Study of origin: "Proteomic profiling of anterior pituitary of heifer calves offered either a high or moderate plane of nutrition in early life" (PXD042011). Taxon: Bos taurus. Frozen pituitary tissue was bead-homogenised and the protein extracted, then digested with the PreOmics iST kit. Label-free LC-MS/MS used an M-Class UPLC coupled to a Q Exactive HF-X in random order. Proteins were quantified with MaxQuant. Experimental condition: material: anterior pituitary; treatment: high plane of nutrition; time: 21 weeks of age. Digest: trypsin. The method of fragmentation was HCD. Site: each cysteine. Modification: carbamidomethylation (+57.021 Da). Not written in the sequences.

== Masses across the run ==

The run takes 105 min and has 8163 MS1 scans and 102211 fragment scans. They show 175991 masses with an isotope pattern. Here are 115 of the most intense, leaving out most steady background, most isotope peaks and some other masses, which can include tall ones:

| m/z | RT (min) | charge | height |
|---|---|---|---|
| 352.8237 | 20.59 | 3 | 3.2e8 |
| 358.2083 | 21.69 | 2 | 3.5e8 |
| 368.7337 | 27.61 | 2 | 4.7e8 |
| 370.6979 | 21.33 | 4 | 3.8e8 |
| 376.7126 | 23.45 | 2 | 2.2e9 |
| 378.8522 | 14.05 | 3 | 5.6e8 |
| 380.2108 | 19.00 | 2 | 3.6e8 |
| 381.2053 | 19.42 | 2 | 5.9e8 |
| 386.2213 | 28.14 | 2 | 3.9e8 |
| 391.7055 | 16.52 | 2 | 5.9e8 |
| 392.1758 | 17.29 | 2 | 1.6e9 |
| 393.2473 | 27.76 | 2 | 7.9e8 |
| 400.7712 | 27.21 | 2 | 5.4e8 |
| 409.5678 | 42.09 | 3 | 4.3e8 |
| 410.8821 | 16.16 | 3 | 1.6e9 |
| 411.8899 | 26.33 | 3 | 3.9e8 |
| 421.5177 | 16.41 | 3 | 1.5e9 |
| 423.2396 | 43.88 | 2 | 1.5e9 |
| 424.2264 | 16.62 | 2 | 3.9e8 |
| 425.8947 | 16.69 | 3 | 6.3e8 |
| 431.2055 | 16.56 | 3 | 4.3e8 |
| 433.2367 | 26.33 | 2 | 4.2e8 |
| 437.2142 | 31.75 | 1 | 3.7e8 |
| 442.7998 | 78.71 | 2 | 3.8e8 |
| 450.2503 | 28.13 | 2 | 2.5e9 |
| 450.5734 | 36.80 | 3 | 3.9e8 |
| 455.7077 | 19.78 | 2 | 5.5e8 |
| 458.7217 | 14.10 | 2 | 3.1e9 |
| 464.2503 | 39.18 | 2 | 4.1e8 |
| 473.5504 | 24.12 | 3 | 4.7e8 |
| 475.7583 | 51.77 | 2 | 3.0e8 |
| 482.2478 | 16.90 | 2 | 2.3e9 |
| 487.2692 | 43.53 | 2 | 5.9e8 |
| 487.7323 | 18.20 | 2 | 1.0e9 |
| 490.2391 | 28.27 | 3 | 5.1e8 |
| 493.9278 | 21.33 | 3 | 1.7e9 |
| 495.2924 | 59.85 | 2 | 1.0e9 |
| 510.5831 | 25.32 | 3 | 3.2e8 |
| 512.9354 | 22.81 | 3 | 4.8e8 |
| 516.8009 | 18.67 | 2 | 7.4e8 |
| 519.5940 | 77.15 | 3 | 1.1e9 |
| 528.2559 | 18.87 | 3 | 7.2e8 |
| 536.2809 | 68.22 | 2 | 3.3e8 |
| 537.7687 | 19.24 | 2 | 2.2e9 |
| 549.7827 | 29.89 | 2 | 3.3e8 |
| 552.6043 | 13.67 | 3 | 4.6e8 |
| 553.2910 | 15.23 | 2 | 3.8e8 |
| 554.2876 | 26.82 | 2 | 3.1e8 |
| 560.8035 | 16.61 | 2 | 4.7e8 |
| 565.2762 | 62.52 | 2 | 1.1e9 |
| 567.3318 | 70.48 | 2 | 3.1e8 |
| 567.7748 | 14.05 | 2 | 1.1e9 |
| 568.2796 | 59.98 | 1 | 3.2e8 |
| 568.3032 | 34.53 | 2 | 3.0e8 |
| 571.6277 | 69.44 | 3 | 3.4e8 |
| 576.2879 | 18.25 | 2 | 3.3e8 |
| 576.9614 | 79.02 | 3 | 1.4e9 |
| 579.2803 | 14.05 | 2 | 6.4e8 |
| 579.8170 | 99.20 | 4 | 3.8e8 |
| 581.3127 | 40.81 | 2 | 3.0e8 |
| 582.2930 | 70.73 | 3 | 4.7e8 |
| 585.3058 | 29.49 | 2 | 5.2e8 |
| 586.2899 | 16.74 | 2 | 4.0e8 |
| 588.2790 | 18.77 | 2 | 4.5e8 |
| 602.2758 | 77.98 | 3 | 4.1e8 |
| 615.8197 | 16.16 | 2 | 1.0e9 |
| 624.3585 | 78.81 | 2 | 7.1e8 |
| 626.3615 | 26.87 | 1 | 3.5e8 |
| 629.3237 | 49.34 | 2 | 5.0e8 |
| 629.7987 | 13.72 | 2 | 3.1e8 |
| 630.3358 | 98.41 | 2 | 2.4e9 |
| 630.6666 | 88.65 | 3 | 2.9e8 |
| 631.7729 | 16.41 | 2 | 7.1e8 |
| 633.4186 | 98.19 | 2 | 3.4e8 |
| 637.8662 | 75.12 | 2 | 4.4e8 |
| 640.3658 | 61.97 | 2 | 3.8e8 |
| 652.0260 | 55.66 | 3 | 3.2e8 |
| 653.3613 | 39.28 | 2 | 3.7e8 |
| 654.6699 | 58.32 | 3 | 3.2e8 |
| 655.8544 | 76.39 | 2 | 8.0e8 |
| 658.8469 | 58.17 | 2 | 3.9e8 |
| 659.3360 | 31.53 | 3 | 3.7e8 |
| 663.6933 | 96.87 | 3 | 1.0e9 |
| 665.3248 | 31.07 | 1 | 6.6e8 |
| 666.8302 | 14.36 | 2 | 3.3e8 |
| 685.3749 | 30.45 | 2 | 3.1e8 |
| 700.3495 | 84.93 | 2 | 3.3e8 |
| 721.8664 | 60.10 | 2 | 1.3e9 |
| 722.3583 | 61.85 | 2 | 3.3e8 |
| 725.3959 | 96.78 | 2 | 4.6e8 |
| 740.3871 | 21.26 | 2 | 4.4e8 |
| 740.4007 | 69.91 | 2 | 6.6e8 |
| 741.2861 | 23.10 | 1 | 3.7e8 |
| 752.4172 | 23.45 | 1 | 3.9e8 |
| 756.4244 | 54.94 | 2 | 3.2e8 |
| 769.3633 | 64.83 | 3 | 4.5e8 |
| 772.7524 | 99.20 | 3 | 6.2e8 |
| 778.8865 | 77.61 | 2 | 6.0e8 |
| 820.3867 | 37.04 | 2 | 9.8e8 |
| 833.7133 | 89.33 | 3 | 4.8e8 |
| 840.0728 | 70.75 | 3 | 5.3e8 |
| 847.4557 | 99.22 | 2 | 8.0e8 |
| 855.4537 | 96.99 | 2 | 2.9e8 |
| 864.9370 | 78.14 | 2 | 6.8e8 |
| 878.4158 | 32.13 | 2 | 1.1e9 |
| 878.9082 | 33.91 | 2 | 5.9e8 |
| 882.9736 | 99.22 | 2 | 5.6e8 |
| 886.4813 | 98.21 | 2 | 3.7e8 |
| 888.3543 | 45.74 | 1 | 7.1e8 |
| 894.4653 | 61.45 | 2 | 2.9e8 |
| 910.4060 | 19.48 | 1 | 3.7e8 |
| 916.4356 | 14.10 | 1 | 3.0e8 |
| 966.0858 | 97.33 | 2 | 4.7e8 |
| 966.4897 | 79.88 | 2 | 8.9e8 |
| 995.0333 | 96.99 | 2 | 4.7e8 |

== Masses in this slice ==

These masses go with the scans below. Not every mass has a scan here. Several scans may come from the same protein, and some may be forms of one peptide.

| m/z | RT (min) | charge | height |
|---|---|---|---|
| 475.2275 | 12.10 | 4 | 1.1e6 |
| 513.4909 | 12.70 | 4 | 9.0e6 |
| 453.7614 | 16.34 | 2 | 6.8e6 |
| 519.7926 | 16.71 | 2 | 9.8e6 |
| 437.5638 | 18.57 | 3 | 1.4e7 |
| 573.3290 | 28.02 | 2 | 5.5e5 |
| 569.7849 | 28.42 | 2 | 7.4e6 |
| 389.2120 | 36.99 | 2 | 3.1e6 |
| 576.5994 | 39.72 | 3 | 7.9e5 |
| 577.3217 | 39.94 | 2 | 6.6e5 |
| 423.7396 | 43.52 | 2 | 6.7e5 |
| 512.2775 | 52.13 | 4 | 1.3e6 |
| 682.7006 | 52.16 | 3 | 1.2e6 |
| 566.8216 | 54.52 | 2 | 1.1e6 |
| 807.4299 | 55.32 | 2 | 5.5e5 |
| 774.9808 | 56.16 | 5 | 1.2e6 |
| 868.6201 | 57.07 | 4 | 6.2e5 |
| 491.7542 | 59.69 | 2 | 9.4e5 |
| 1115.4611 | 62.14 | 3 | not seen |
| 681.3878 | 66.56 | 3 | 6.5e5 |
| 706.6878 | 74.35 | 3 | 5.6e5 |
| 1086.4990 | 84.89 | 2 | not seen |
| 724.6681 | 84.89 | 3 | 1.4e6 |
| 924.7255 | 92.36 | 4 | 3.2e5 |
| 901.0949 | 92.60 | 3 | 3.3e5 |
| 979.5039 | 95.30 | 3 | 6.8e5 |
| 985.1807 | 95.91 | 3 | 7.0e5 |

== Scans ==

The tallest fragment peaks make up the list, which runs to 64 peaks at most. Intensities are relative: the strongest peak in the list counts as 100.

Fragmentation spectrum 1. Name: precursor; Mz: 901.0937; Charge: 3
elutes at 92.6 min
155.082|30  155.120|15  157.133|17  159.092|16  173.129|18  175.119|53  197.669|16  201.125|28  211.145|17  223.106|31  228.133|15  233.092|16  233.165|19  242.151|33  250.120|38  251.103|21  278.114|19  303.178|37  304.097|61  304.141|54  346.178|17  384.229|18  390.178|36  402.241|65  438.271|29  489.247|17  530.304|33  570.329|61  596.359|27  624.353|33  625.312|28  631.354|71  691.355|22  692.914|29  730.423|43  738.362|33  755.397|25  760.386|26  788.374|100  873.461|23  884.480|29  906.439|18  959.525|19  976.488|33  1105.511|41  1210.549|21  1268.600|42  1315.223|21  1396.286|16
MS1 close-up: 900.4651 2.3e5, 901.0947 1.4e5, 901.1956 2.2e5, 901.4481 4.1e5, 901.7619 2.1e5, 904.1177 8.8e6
What it could be:
  FNQVSSQQMAIQAYEDMVTQVQR - high, 99%
Assigned peaks:
175.119 → y1
303.178 → y2
530.304 → y4
631.354 → y5
730.423 → y6
976.488 → y8
1268.600 → y10
390.178 → b3
489.247 → b4

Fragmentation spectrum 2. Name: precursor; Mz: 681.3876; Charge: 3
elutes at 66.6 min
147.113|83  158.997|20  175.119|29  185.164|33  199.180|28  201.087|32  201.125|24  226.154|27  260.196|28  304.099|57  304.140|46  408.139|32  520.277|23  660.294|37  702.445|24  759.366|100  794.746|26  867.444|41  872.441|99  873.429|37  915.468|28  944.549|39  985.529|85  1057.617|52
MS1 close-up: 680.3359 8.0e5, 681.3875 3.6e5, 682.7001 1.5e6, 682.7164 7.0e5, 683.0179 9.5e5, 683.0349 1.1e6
What it could be:
  RTTGDEVLIIQDKLEAIK - fairly high, 90%
Assigned peaks:
147.113 → y1
260.196 → y2
944.549 → y8
1057.617 → y9
660.294 → b6
759.366 → b7
872.441 → b8
985.529 → b9
201.087 → EA internal

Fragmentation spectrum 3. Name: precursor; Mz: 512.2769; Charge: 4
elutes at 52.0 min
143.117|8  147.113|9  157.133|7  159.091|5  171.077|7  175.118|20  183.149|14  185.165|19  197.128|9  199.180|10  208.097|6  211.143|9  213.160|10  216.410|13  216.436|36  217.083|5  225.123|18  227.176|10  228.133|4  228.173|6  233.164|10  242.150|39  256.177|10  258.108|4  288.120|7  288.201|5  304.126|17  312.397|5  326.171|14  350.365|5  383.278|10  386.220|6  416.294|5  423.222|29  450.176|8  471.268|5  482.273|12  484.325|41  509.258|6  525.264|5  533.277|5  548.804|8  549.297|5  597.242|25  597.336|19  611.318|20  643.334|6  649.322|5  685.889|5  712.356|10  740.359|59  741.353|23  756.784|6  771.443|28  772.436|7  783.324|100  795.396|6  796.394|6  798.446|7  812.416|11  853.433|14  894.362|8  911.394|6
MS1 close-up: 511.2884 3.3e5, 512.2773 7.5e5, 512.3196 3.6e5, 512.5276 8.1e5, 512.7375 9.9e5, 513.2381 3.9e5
What it could be:
  RVPEEELPPLDPEEIRK - high, 99%
Assigned peaks:
147.113 → y1
416.294 → y3
771.443 → y6
386.220 → y6^2
548.804 → y9^2
597.336 → y10^2
256.177 → b2
482.273 → b4
611.318 → b5
740.359 → b6
853.433 → b7
326.171 → VPE internal
423.222 → PPLD internal
649.322 → PPLDPE internal

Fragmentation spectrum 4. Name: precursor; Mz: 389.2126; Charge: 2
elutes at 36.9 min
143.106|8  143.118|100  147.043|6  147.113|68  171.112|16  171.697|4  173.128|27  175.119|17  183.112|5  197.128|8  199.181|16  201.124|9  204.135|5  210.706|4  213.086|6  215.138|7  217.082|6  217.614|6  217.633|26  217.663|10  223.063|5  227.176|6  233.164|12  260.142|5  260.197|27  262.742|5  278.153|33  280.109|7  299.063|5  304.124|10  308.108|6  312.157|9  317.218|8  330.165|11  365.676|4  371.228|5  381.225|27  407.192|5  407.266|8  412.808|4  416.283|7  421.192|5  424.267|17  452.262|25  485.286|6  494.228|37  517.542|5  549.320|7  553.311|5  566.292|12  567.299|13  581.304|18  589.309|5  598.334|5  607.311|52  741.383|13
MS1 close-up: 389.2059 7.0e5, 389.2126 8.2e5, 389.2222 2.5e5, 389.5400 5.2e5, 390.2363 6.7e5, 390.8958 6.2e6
What it could be:
  GLLSEMK - fairly high, 95%
Assigned peaks:
147.113 → y1
278.153 → y2
407.192 → y3
494.228 → y4
607.311 → y5
171.112 → b2
371.228 → b4
260.142 → y2-H2O
143.118 → a2
173.128 → LS-CO internal
183.112 → LS-H2O internal
199.181 → LL-CO internal
201.124 → LS internal
217.082 → SE internal
227.176 → LL internal
312.157 → LSE-H2O internal
330.165 → LSE internal

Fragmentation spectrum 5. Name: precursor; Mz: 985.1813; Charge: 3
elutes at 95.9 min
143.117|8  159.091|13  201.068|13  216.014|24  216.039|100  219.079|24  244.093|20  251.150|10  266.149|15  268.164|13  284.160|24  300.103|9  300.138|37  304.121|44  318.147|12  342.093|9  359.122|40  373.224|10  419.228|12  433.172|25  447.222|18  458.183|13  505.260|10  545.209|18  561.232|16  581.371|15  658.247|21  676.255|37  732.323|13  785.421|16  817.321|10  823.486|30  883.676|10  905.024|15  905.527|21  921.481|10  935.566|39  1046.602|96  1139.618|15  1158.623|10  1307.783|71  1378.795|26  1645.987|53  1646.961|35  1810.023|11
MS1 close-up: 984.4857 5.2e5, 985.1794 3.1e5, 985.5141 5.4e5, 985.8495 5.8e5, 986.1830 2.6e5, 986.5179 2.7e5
What it could be:
  MSVDQDWPSVYPVAAPFKPSAVPLPVR - fairly high, 90%
Assigned peaks:
581.371 → y5
935.566 → y9
1307.783 → y12
1378.795 → y13
1645.987 → y16
823.486 → y16^2
905.024 → y17^2
1046.602 → y20^2
1139.618 → y21^2
219.079 → b2
318.147 → b3
433.172 → b4
561.232 → b5
676.255 → b6
201.068 → b2-H2O
300.138 → b3-H2O
658.247 → b6-H2O
244.093 → DQ internal
266.149 → PSV-H2O internal
268.164 → PVA internal
284.160 → PSV internal
373.224 → PFK internal
447.222 → PSVY internal
458.183 → VDQD internal
159.091 → immonium W
905.527 → y17^2 M+1

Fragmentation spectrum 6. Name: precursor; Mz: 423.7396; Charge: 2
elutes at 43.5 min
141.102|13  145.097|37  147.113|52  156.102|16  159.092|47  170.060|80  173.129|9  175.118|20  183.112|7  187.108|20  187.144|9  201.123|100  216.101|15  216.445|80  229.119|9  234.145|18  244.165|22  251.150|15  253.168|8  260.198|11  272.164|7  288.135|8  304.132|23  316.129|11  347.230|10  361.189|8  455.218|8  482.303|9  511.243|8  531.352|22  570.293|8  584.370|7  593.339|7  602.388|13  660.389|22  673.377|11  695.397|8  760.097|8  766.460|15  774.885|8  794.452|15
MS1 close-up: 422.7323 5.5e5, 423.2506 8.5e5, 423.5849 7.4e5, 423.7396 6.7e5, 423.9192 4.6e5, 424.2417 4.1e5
What it could be:
  WEALLSK - fairly high, 95%
Assigned peaks:
147.113 → y1
234.145 → y2
347.230 → y3
531.352 → y5
660.389 → y6
316.129 → b2
288.135 → a2
159.092 → immonium W

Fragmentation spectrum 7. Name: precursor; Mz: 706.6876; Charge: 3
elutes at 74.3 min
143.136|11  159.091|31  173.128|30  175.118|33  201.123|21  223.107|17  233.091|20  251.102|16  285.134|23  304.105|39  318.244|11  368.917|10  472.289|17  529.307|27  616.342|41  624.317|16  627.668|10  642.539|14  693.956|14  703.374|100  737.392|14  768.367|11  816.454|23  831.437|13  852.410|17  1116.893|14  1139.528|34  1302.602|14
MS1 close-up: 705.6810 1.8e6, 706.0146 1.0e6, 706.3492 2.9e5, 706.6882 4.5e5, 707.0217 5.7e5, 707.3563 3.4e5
What it could be:
  HFPIEIDTADYISSGPSIR - high, 99%
Assigned peaks:
175.118 → y1
472.289 → y4
529.307 → y5
616.342 → y6
703.374 → y7
816.454 → y8
285.134 → b2
624.317 → b5
737.392 → b6
852.410 → b7
1139.528 → b10
1302.602 → b11
173.128 → IS-CO internal
201.123 → IS internal

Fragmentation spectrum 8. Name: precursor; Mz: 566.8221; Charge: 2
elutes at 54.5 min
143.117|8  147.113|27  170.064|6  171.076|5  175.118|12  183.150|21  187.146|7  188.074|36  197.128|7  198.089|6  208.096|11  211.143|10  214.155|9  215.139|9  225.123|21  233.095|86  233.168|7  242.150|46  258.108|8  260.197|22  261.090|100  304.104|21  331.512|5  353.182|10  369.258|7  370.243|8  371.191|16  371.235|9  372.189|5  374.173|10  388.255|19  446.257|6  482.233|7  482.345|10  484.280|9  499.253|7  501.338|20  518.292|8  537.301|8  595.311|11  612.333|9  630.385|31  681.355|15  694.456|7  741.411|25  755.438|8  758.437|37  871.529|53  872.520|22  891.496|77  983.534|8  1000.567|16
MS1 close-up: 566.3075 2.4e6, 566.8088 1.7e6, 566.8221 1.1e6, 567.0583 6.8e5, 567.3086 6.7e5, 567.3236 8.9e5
What it could be:
  LQPLYETLR - medium, 80%
Assigned peaks:
175.118 → y1
518.292 → y4
681.355 → y5
891.496 → y7
242.150 → b2
225.123 → b2-NH3
214.155 → a2
Looks chimeric with: MELQEIQLK [z=2] - y1 147.113, y2 260.197, b2 261.090, b3 374.173, y3 388.255, y4 501.338, y5 630.385, y6 758.437, y7 871.529, y8 1000.567

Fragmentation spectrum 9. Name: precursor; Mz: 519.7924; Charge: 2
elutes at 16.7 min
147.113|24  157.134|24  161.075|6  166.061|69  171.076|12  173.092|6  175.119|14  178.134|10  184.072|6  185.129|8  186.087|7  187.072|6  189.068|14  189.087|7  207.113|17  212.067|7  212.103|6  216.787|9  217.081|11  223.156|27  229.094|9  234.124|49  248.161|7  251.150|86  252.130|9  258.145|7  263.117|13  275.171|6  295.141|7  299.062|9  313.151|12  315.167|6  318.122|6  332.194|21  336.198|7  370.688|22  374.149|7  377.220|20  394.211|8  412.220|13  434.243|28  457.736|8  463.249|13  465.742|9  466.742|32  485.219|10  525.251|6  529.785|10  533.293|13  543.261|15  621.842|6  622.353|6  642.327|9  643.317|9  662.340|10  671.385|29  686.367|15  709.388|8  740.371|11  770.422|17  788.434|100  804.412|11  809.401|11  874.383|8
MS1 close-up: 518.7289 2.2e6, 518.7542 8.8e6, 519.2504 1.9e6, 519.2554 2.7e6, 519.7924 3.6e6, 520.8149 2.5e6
What it could be:
  IHPNTVMVK - high, 98%
Assigned peaks:
147.113 → y1
377.220 → y3
788.434 → y7
463.249 → y8^2
251.150 → b2
770.422 → y7-H2O
223.156 → a2
295.141 → PNT-H2O internal
313.151 → PNT internal
315.167 → NTV internal
412.220 → PNTV internal
543.261 → PNTVM internal
642.327 → PNTVMV internal

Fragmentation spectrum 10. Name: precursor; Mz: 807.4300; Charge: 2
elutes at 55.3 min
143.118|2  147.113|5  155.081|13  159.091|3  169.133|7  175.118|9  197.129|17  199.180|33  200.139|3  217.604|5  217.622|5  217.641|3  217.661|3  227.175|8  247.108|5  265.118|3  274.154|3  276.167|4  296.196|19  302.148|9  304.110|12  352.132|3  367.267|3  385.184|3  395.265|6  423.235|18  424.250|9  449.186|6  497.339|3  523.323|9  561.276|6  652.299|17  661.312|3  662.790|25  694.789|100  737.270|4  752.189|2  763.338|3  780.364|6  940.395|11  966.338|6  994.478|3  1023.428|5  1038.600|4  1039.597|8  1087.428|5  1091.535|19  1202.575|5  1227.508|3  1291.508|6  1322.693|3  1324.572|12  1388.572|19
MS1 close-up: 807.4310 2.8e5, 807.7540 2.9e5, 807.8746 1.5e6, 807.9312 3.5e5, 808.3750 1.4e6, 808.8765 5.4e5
What it could be:
  VPVVQPSFGAEDLQK - fairly high, 90%
Assigned peaks:
147.113 → y1
994.478 → y9
1091.535 → y10
197.129 → b2
296.196 → b3
395.265 → b4
523.323 → b5
1202.575 → y11-NH3
169.133 → a2
367.267 → a4
Looks chimeric with: IIPGFM(+15.99)CQGGDFTR [z=2] - y1 175.118, b2 227.175, y2 276.167, y3 423.235, y6 652.299, y7 780.364, y8 940.395, y9 1087.428, y12 1388.572

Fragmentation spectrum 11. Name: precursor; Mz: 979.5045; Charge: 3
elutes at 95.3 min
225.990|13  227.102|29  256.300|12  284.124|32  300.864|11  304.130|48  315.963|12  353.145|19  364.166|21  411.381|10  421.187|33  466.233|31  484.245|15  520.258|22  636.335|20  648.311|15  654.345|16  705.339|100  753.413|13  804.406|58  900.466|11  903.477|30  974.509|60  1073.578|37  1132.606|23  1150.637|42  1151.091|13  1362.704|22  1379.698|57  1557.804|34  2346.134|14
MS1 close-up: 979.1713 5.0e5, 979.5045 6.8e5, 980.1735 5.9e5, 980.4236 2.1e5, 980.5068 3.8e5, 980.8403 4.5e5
What it could be:
  NDPPTLHGITFSVPEGSLVAVVGQVGCGK with an M+1 precursor - fairly high, 90%
Assigned peaks:
364.166 → y3
421.187 → y4
520.258 → y5
648.311 → y6
705.339 → y7
804.406 → y8
903.477 → y9
974.509 → y10
1073.578 → y11
1379.698 → b13
227.102 → PE internal
284.124 → PEG internal
484.245 → PEGSL internal

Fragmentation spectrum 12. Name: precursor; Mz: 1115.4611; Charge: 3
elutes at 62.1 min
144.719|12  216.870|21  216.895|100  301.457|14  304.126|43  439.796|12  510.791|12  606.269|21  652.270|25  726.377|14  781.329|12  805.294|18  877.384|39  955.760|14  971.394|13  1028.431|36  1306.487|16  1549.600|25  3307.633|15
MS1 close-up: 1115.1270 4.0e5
What it could be:
  YTSHYPQPGDGGYEEINEDYGSFMEENSK with an M+1 precursor - low, 60%
Assigned peaks:
606.269 → y5
1028.431 → y9
1549.600 → y13
652.270 → b5
877.384 → b7

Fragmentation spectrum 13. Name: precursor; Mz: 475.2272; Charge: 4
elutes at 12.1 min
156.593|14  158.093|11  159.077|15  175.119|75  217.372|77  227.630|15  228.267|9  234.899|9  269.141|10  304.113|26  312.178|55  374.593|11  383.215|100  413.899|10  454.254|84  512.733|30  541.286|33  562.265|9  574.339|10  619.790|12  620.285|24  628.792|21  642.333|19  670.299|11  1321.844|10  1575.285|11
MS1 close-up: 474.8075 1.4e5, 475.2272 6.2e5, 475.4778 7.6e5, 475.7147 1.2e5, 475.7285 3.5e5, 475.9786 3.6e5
What it could be:
  EGGGRADRDQVDTSAAHR - fairly high, 90%
Assigned peaks:
175.119 → y1
312.178 → y2
156.593 → y2^2
383.215 → y3
454.254 → y4
227.630 → y4^2
541.286 → y5
642.333 → y6
628.792 → b12^2
158.093 → y1-NH3
512.733 → b10-H2O^2
562.265 → b11-H2O^2
670.299 → b13-H2O^2
159.077 → a2
304.113 → DTS internal

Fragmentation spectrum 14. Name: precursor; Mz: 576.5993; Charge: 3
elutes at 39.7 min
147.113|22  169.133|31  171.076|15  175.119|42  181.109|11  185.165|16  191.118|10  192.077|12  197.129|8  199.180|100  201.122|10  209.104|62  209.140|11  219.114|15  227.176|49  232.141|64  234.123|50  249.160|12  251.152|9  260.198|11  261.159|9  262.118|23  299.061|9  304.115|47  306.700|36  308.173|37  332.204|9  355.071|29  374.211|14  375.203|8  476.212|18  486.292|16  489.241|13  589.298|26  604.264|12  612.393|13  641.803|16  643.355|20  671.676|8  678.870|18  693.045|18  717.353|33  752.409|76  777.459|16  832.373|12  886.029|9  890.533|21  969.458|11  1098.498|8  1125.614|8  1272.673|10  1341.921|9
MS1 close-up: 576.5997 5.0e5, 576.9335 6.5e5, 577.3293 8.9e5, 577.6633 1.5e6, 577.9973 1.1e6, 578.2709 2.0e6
What it could be:
  GASTEALEHDLDDAGAR - fairly high, 90%
Assigned peaks:
175.119 → y1
374.211 → y4
489.241 → y5
604.264 → y6
717.353 → y7
832.373 → y8
1098.498 → y10
641.803 → y12^2
476.212 → y9-H2O^2

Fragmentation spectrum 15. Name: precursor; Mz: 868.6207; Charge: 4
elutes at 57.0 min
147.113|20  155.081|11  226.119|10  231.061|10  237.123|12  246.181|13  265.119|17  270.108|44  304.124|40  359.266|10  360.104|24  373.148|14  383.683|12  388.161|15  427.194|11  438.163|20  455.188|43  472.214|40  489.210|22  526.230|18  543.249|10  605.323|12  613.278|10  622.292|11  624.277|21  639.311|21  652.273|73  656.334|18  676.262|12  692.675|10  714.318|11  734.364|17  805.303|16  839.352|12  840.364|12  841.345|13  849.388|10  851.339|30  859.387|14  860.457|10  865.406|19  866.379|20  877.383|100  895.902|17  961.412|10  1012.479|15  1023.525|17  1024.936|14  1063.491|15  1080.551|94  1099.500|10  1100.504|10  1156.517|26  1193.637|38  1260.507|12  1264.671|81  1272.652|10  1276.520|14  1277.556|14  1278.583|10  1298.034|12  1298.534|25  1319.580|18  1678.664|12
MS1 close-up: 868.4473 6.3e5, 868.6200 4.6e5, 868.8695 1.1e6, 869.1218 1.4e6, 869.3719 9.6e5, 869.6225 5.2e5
What it could be:
  YTSHYPQPGDGGYEEINEDYGSFMEENSKK - high, 99%
Assigned peaks:
147.113 → y1
605.323 → y5
734.364 → y6
865.406 → y7
1012.479 → y8
1099.500 → y9
1156.517 → y10
1319.580 → y11
839.352 → y14^2
895.902 → y15^2
1024.936 → y17^2
1298.034 → y23^2
265.119 → b2
489.210 → b4
652.273 → b5
877.383 → b7
1260.507 → b12
841.345 → b15^2
859.387 → b7-H2O
237.123 → a2
624.277 → a5
849.388 → a7
270.108 → PGD internal
388.161 → SHY internal
455.188 → YGSF internal
1100.504 → y9 M+1
1298.534 → y23^2 M+1

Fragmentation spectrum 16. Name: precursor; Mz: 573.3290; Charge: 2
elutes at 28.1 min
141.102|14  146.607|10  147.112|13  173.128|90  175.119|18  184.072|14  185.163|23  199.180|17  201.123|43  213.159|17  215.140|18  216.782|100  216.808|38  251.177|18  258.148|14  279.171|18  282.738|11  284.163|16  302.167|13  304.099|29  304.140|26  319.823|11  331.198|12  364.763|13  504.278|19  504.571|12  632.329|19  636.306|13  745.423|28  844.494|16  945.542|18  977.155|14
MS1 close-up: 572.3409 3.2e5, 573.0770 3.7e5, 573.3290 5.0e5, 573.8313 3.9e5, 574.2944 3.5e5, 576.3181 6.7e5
What it could be:
  SLTVLQTQQK - high, 99%
Assigned peaks:
147.112 → y1
504.278 → y4
632.329 → y5
745.423 → y6
844.494 → y7
945.542 → y8
201.123 → b2
302.167 → b3
258.148 → y2-NH3
284.163 → b3-H2O
173.128 → a2

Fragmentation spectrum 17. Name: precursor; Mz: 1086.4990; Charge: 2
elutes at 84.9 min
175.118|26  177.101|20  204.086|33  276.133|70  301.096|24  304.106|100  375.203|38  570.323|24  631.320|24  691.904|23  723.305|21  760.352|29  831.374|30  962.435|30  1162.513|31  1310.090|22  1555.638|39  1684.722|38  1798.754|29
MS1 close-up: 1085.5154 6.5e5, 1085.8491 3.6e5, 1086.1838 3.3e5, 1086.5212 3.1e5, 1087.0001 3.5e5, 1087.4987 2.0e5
What it could be:
  GFAVLEYETAEMAEEAQQR - fairly high, 90%
Assigned peaks:
175.118 → y1
631.320 → y5
760.352 → y6
962.435 → y8
1162.513 → y10
1684.722 → y14
276.133 → b3
375.203 → b4
177.101 → a2

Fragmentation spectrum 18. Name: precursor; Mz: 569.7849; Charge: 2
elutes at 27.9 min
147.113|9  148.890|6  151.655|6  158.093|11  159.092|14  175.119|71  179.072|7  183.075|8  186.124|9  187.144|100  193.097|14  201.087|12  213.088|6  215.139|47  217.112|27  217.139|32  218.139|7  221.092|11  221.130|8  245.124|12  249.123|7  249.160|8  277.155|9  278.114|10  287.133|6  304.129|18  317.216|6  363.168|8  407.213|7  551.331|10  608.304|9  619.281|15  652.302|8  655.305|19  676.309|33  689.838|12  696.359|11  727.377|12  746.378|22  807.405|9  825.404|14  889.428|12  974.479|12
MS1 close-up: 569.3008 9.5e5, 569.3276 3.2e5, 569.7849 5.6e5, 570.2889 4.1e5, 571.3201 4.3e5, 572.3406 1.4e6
What it could be: unidentified

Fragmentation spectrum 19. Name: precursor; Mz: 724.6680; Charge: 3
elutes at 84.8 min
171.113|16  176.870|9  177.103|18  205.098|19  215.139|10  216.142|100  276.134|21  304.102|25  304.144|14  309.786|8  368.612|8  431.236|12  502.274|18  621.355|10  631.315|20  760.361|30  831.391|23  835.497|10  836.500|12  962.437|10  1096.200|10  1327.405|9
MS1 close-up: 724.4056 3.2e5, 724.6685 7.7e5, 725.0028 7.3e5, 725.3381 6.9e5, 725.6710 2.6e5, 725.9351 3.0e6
The same neutral mass as scan 17, at another charge and at about the same time. Shared peaks include scan 17's b3, y5, y6 and y8.
What it could be:
  GFAVLEYETAEMAEEAQQR - fairly high, 90%
Assigned peaks:
431.236 → y3
502.274 → y4
631.315 → y5
760.361 → y6
831.391 → y7
962.437 → y8
205.098 → b2
276.134 → b3
177.103 → a2
171.113 → AV internal

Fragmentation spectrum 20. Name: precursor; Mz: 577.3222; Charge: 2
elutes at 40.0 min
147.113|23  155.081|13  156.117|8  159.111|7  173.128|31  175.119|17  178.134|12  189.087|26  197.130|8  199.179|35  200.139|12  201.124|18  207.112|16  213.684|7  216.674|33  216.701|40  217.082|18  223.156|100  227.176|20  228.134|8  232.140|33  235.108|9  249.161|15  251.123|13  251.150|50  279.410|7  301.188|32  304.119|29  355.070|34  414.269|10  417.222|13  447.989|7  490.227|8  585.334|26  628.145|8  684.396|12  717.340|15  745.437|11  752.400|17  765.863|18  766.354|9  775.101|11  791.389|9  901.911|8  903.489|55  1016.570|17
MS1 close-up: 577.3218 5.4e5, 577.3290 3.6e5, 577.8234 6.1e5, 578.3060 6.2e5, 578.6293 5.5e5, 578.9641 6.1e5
What it could be:
  HIFENVIGPK - medium, 75%
Assigned peaks:
147.113 → y1
301.188 → y3
414.269 → y4
903.489 → y8
1016.570 → y9
251.150 → b2
223.156 → a2
490.227 → FENV internal

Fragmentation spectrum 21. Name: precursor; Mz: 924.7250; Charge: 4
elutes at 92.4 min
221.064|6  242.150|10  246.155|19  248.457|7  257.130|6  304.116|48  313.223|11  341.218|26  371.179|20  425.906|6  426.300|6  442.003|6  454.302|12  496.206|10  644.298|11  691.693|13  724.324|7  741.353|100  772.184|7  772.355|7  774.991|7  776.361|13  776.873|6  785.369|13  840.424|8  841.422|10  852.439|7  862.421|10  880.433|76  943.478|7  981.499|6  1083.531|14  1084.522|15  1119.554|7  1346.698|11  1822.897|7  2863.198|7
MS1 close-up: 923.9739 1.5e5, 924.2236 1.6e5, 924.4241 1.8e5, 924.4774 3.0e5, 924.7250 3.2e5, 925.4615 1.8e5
What it could be:
  AGLVIPQESLERPIHLACTASIFDAYVPPEGDAR with an M+3 precursor - low, 60%
Assigned peaks:
246.155 → y2
644.298 → y6
741.353 → y7
371.179 → y7^2
840.424 → y8
242.150 → b3
341.218 → b4
454.302 → b5
724.324 → y7-NH3
313.223 → a4
496.206 → PPEGD internal
841.422 → y8 M+1

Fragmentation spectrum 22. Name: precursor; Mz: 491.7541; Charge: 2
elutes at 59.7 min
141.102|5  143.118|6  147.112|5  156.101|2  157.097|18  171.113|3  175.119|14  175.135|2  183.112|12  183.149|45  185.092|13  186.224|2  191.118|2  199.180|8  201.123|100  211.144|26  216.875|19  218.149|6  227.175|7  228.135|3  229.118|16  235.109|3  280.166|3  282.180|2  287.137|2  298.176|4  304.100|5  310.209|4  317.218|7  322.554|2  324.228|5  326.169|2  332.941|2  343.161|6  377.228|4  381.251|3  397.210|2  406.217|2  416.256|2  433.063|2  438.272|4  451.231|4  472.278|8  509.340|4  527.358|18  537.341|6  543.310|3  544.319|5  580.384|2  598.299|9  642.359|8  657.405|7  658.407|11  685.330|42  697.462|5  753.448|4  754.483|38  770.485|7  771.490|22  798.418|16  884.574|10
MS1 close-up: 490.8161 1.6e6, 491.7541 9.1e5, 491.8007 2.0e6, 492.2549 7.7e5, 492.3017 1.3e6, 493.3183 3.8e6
What it could be:
  SPISFFER - high, 99%
Assigned peaks:
175.119 → y1
451.231 → y3
598.299 → y4
685.330 → y5
798.418 → y6
185.092 → b2
298.176 → b3
287.137 → y2-NH3
280.166 → b3-H2O
157.097 → a2
Looks chimeric with: DLGGLPIVAK [z=2] - y1 147.112, y2 218.149, b2 229.118, y3 317.218, b4 343.161, y5 527.358, y7 697.462, y8 754.483

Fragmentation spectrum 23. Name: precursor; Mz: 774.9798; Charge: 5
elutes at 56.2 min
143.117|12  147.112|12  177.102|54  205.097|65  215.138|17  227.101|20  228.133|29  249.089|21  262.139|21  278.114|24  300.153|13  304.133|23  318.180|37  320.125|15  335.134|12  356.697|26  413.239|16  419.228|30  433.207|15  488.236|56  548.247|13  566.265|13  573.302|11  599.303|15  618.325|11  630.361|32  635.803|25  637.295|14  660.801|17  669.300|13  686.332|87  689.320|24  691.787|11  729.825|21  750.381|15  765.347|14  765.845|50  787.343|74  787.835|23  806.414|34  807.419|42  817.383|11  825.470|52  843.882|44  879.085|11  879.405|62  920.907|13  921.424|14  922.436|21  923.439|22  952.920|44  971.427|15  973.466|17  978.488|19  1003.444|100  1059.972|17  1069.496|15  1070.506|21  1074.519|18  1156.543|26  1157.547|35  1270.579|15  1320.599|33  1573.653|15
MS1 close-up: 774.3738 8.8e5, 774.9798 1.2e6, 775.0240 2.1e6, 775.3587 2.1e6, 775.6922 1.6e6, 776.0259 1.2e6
What it could be:
  RSFAHLLPSPEPSPEGSYVGQHSQGLGGHYADSYLK with an M+2 precursor - low, 55%
Assigned peaks:
147.112 → y1
817.383 → y23^3
599.303 → b5
300.153 → b5^2
356.697 → b6^2
825.470 → b7
413.239 → b7^2
618.325 → b11^2
750.381 → b14-NH3^2

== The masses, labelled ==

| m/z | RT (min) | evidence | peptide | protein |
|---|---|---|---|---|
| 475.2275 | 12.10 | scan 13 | EGGGRADRDQVDTSAAHR | DST |
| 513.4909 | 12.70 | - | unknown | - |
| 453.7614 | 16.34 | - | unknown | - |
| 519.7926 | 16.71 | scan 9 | IHPNTVMVK | SLC35G2 |
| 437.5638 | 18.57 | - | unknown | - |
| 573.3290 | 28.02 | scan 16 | SLTVLQTQQK | DST |
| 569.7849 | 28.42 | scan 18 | unknown | - |
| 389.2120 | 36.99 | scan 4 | GLLSEMK | SLC35G2 |
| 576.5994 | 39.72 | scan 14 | GASTEALEHDLDDAGAR | DST |
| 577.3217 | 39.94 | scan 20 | HIFENVIGPK (uncertain) | ABCC1, if the peptide is right |
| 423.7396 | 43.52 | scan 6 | WEALLSK | DST |
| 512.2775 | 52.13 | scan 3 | RVPEEELPPLDPEEIRK | RAVER1 |
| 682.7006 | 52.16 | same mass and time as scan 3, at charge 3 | RVPEEELPPLDPEEIRK | RAVER1 |
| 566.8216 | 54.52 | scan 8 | LQPLYETLR (uncertain) | DST, if the peptide is right |
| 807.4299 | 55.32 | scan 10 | VPVVQPSFGAEDLQK | DST |
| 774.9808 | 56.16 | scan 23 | RSFAHLLPSPEPSPEGSYVGQHSQGLGGHYADSYLK with an M+2 precursor (uncertain) | RAVER1, if the peptide is right |
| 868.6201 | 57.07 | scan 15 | YTSHYPQPGDGGYEEINEDYGSFMEENSKK | SLC35G2 |
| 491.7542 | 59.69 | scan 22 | SPISFFER | ABCC1 |
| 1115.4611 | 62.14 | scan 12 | YTSHYPQPGDGGYEEINEDYGSFMEENSK with an M+1 precursor (uncertain) | SLC35G2, if the peptide is right |
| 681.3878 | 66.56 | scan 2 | RTTGDEVLIIQDKLEAIK | DST |
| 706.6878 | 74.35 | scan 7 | HFPIEIDTADYISSGPSIR | MRPS35 |
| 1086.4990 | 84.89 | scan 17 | GFAVLEYETAEMAEEAQQR | RAVER1 |
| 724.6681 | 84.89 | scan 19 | GFAVLEYETAEMAEEAQQR | RAVER1 |
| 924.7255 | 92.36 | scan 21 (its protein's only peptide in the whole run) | AGLVIPQESLERPIHLACTASIFDAYVPPEGDAR with an M+3 precursor (uncertain) | MRPL45, if the peptide is right (rests on one peptide) |
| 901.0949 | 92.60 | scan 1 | FNQVSSQQMAIQAYEDMVTQVQR | AIFM2 |
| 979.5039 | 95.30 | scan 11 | NDPPTLHGITFSVPEGSLVAVVGQVGCGK with an M+1 precursor | ABCC1 |
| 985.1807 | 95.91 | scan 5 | MSVDQDWPSVYPVAAPFKPSAVPLPVR | MRPS35 |

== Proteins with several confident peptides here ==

- Scans 2, 6, 10, 13, 14 and 16: 6 peptides of Dystonin (DST, A0AAA9SCC2). These scans cover residues 4077-4094, 4477-4491, 5182-5191, 5438-5454, 5564-5570 and 5762-5779 of its 7665 residues. Scan 8 may belong here too.
- Scans 3, 17 and 19: 2 peptides of Ribonucleoprotein PTB-binding 1 (RAVER1, A0A3Q1MGH1). These scans cover residues 47-63 and 280-298 of its 772 residues. Scan 23 may belong here too.
- Scans 4, 9 and 15: 3 peptides of Solute carrier family 35 member G2 (SLC35G2, Q17QG0). These scans cover residues 17-62 of its 411 residues. Scan 12 may belong here too.
- Scans 5 and 7: 2 peptides of Small ribosomal subunit protein mS35 (MRPS35, Q2YDF6). These scans cover residues 62-88 and 148-166 of its 325 residues.
- Scans 11 and 22: 2 peptides of Multidrug resistance-associated protein 1 (ABCC1, Q8HXQ5). These scans cover residues 656-684 and 1058-1065 of its 1530 residues. Scan 20 may belong here too.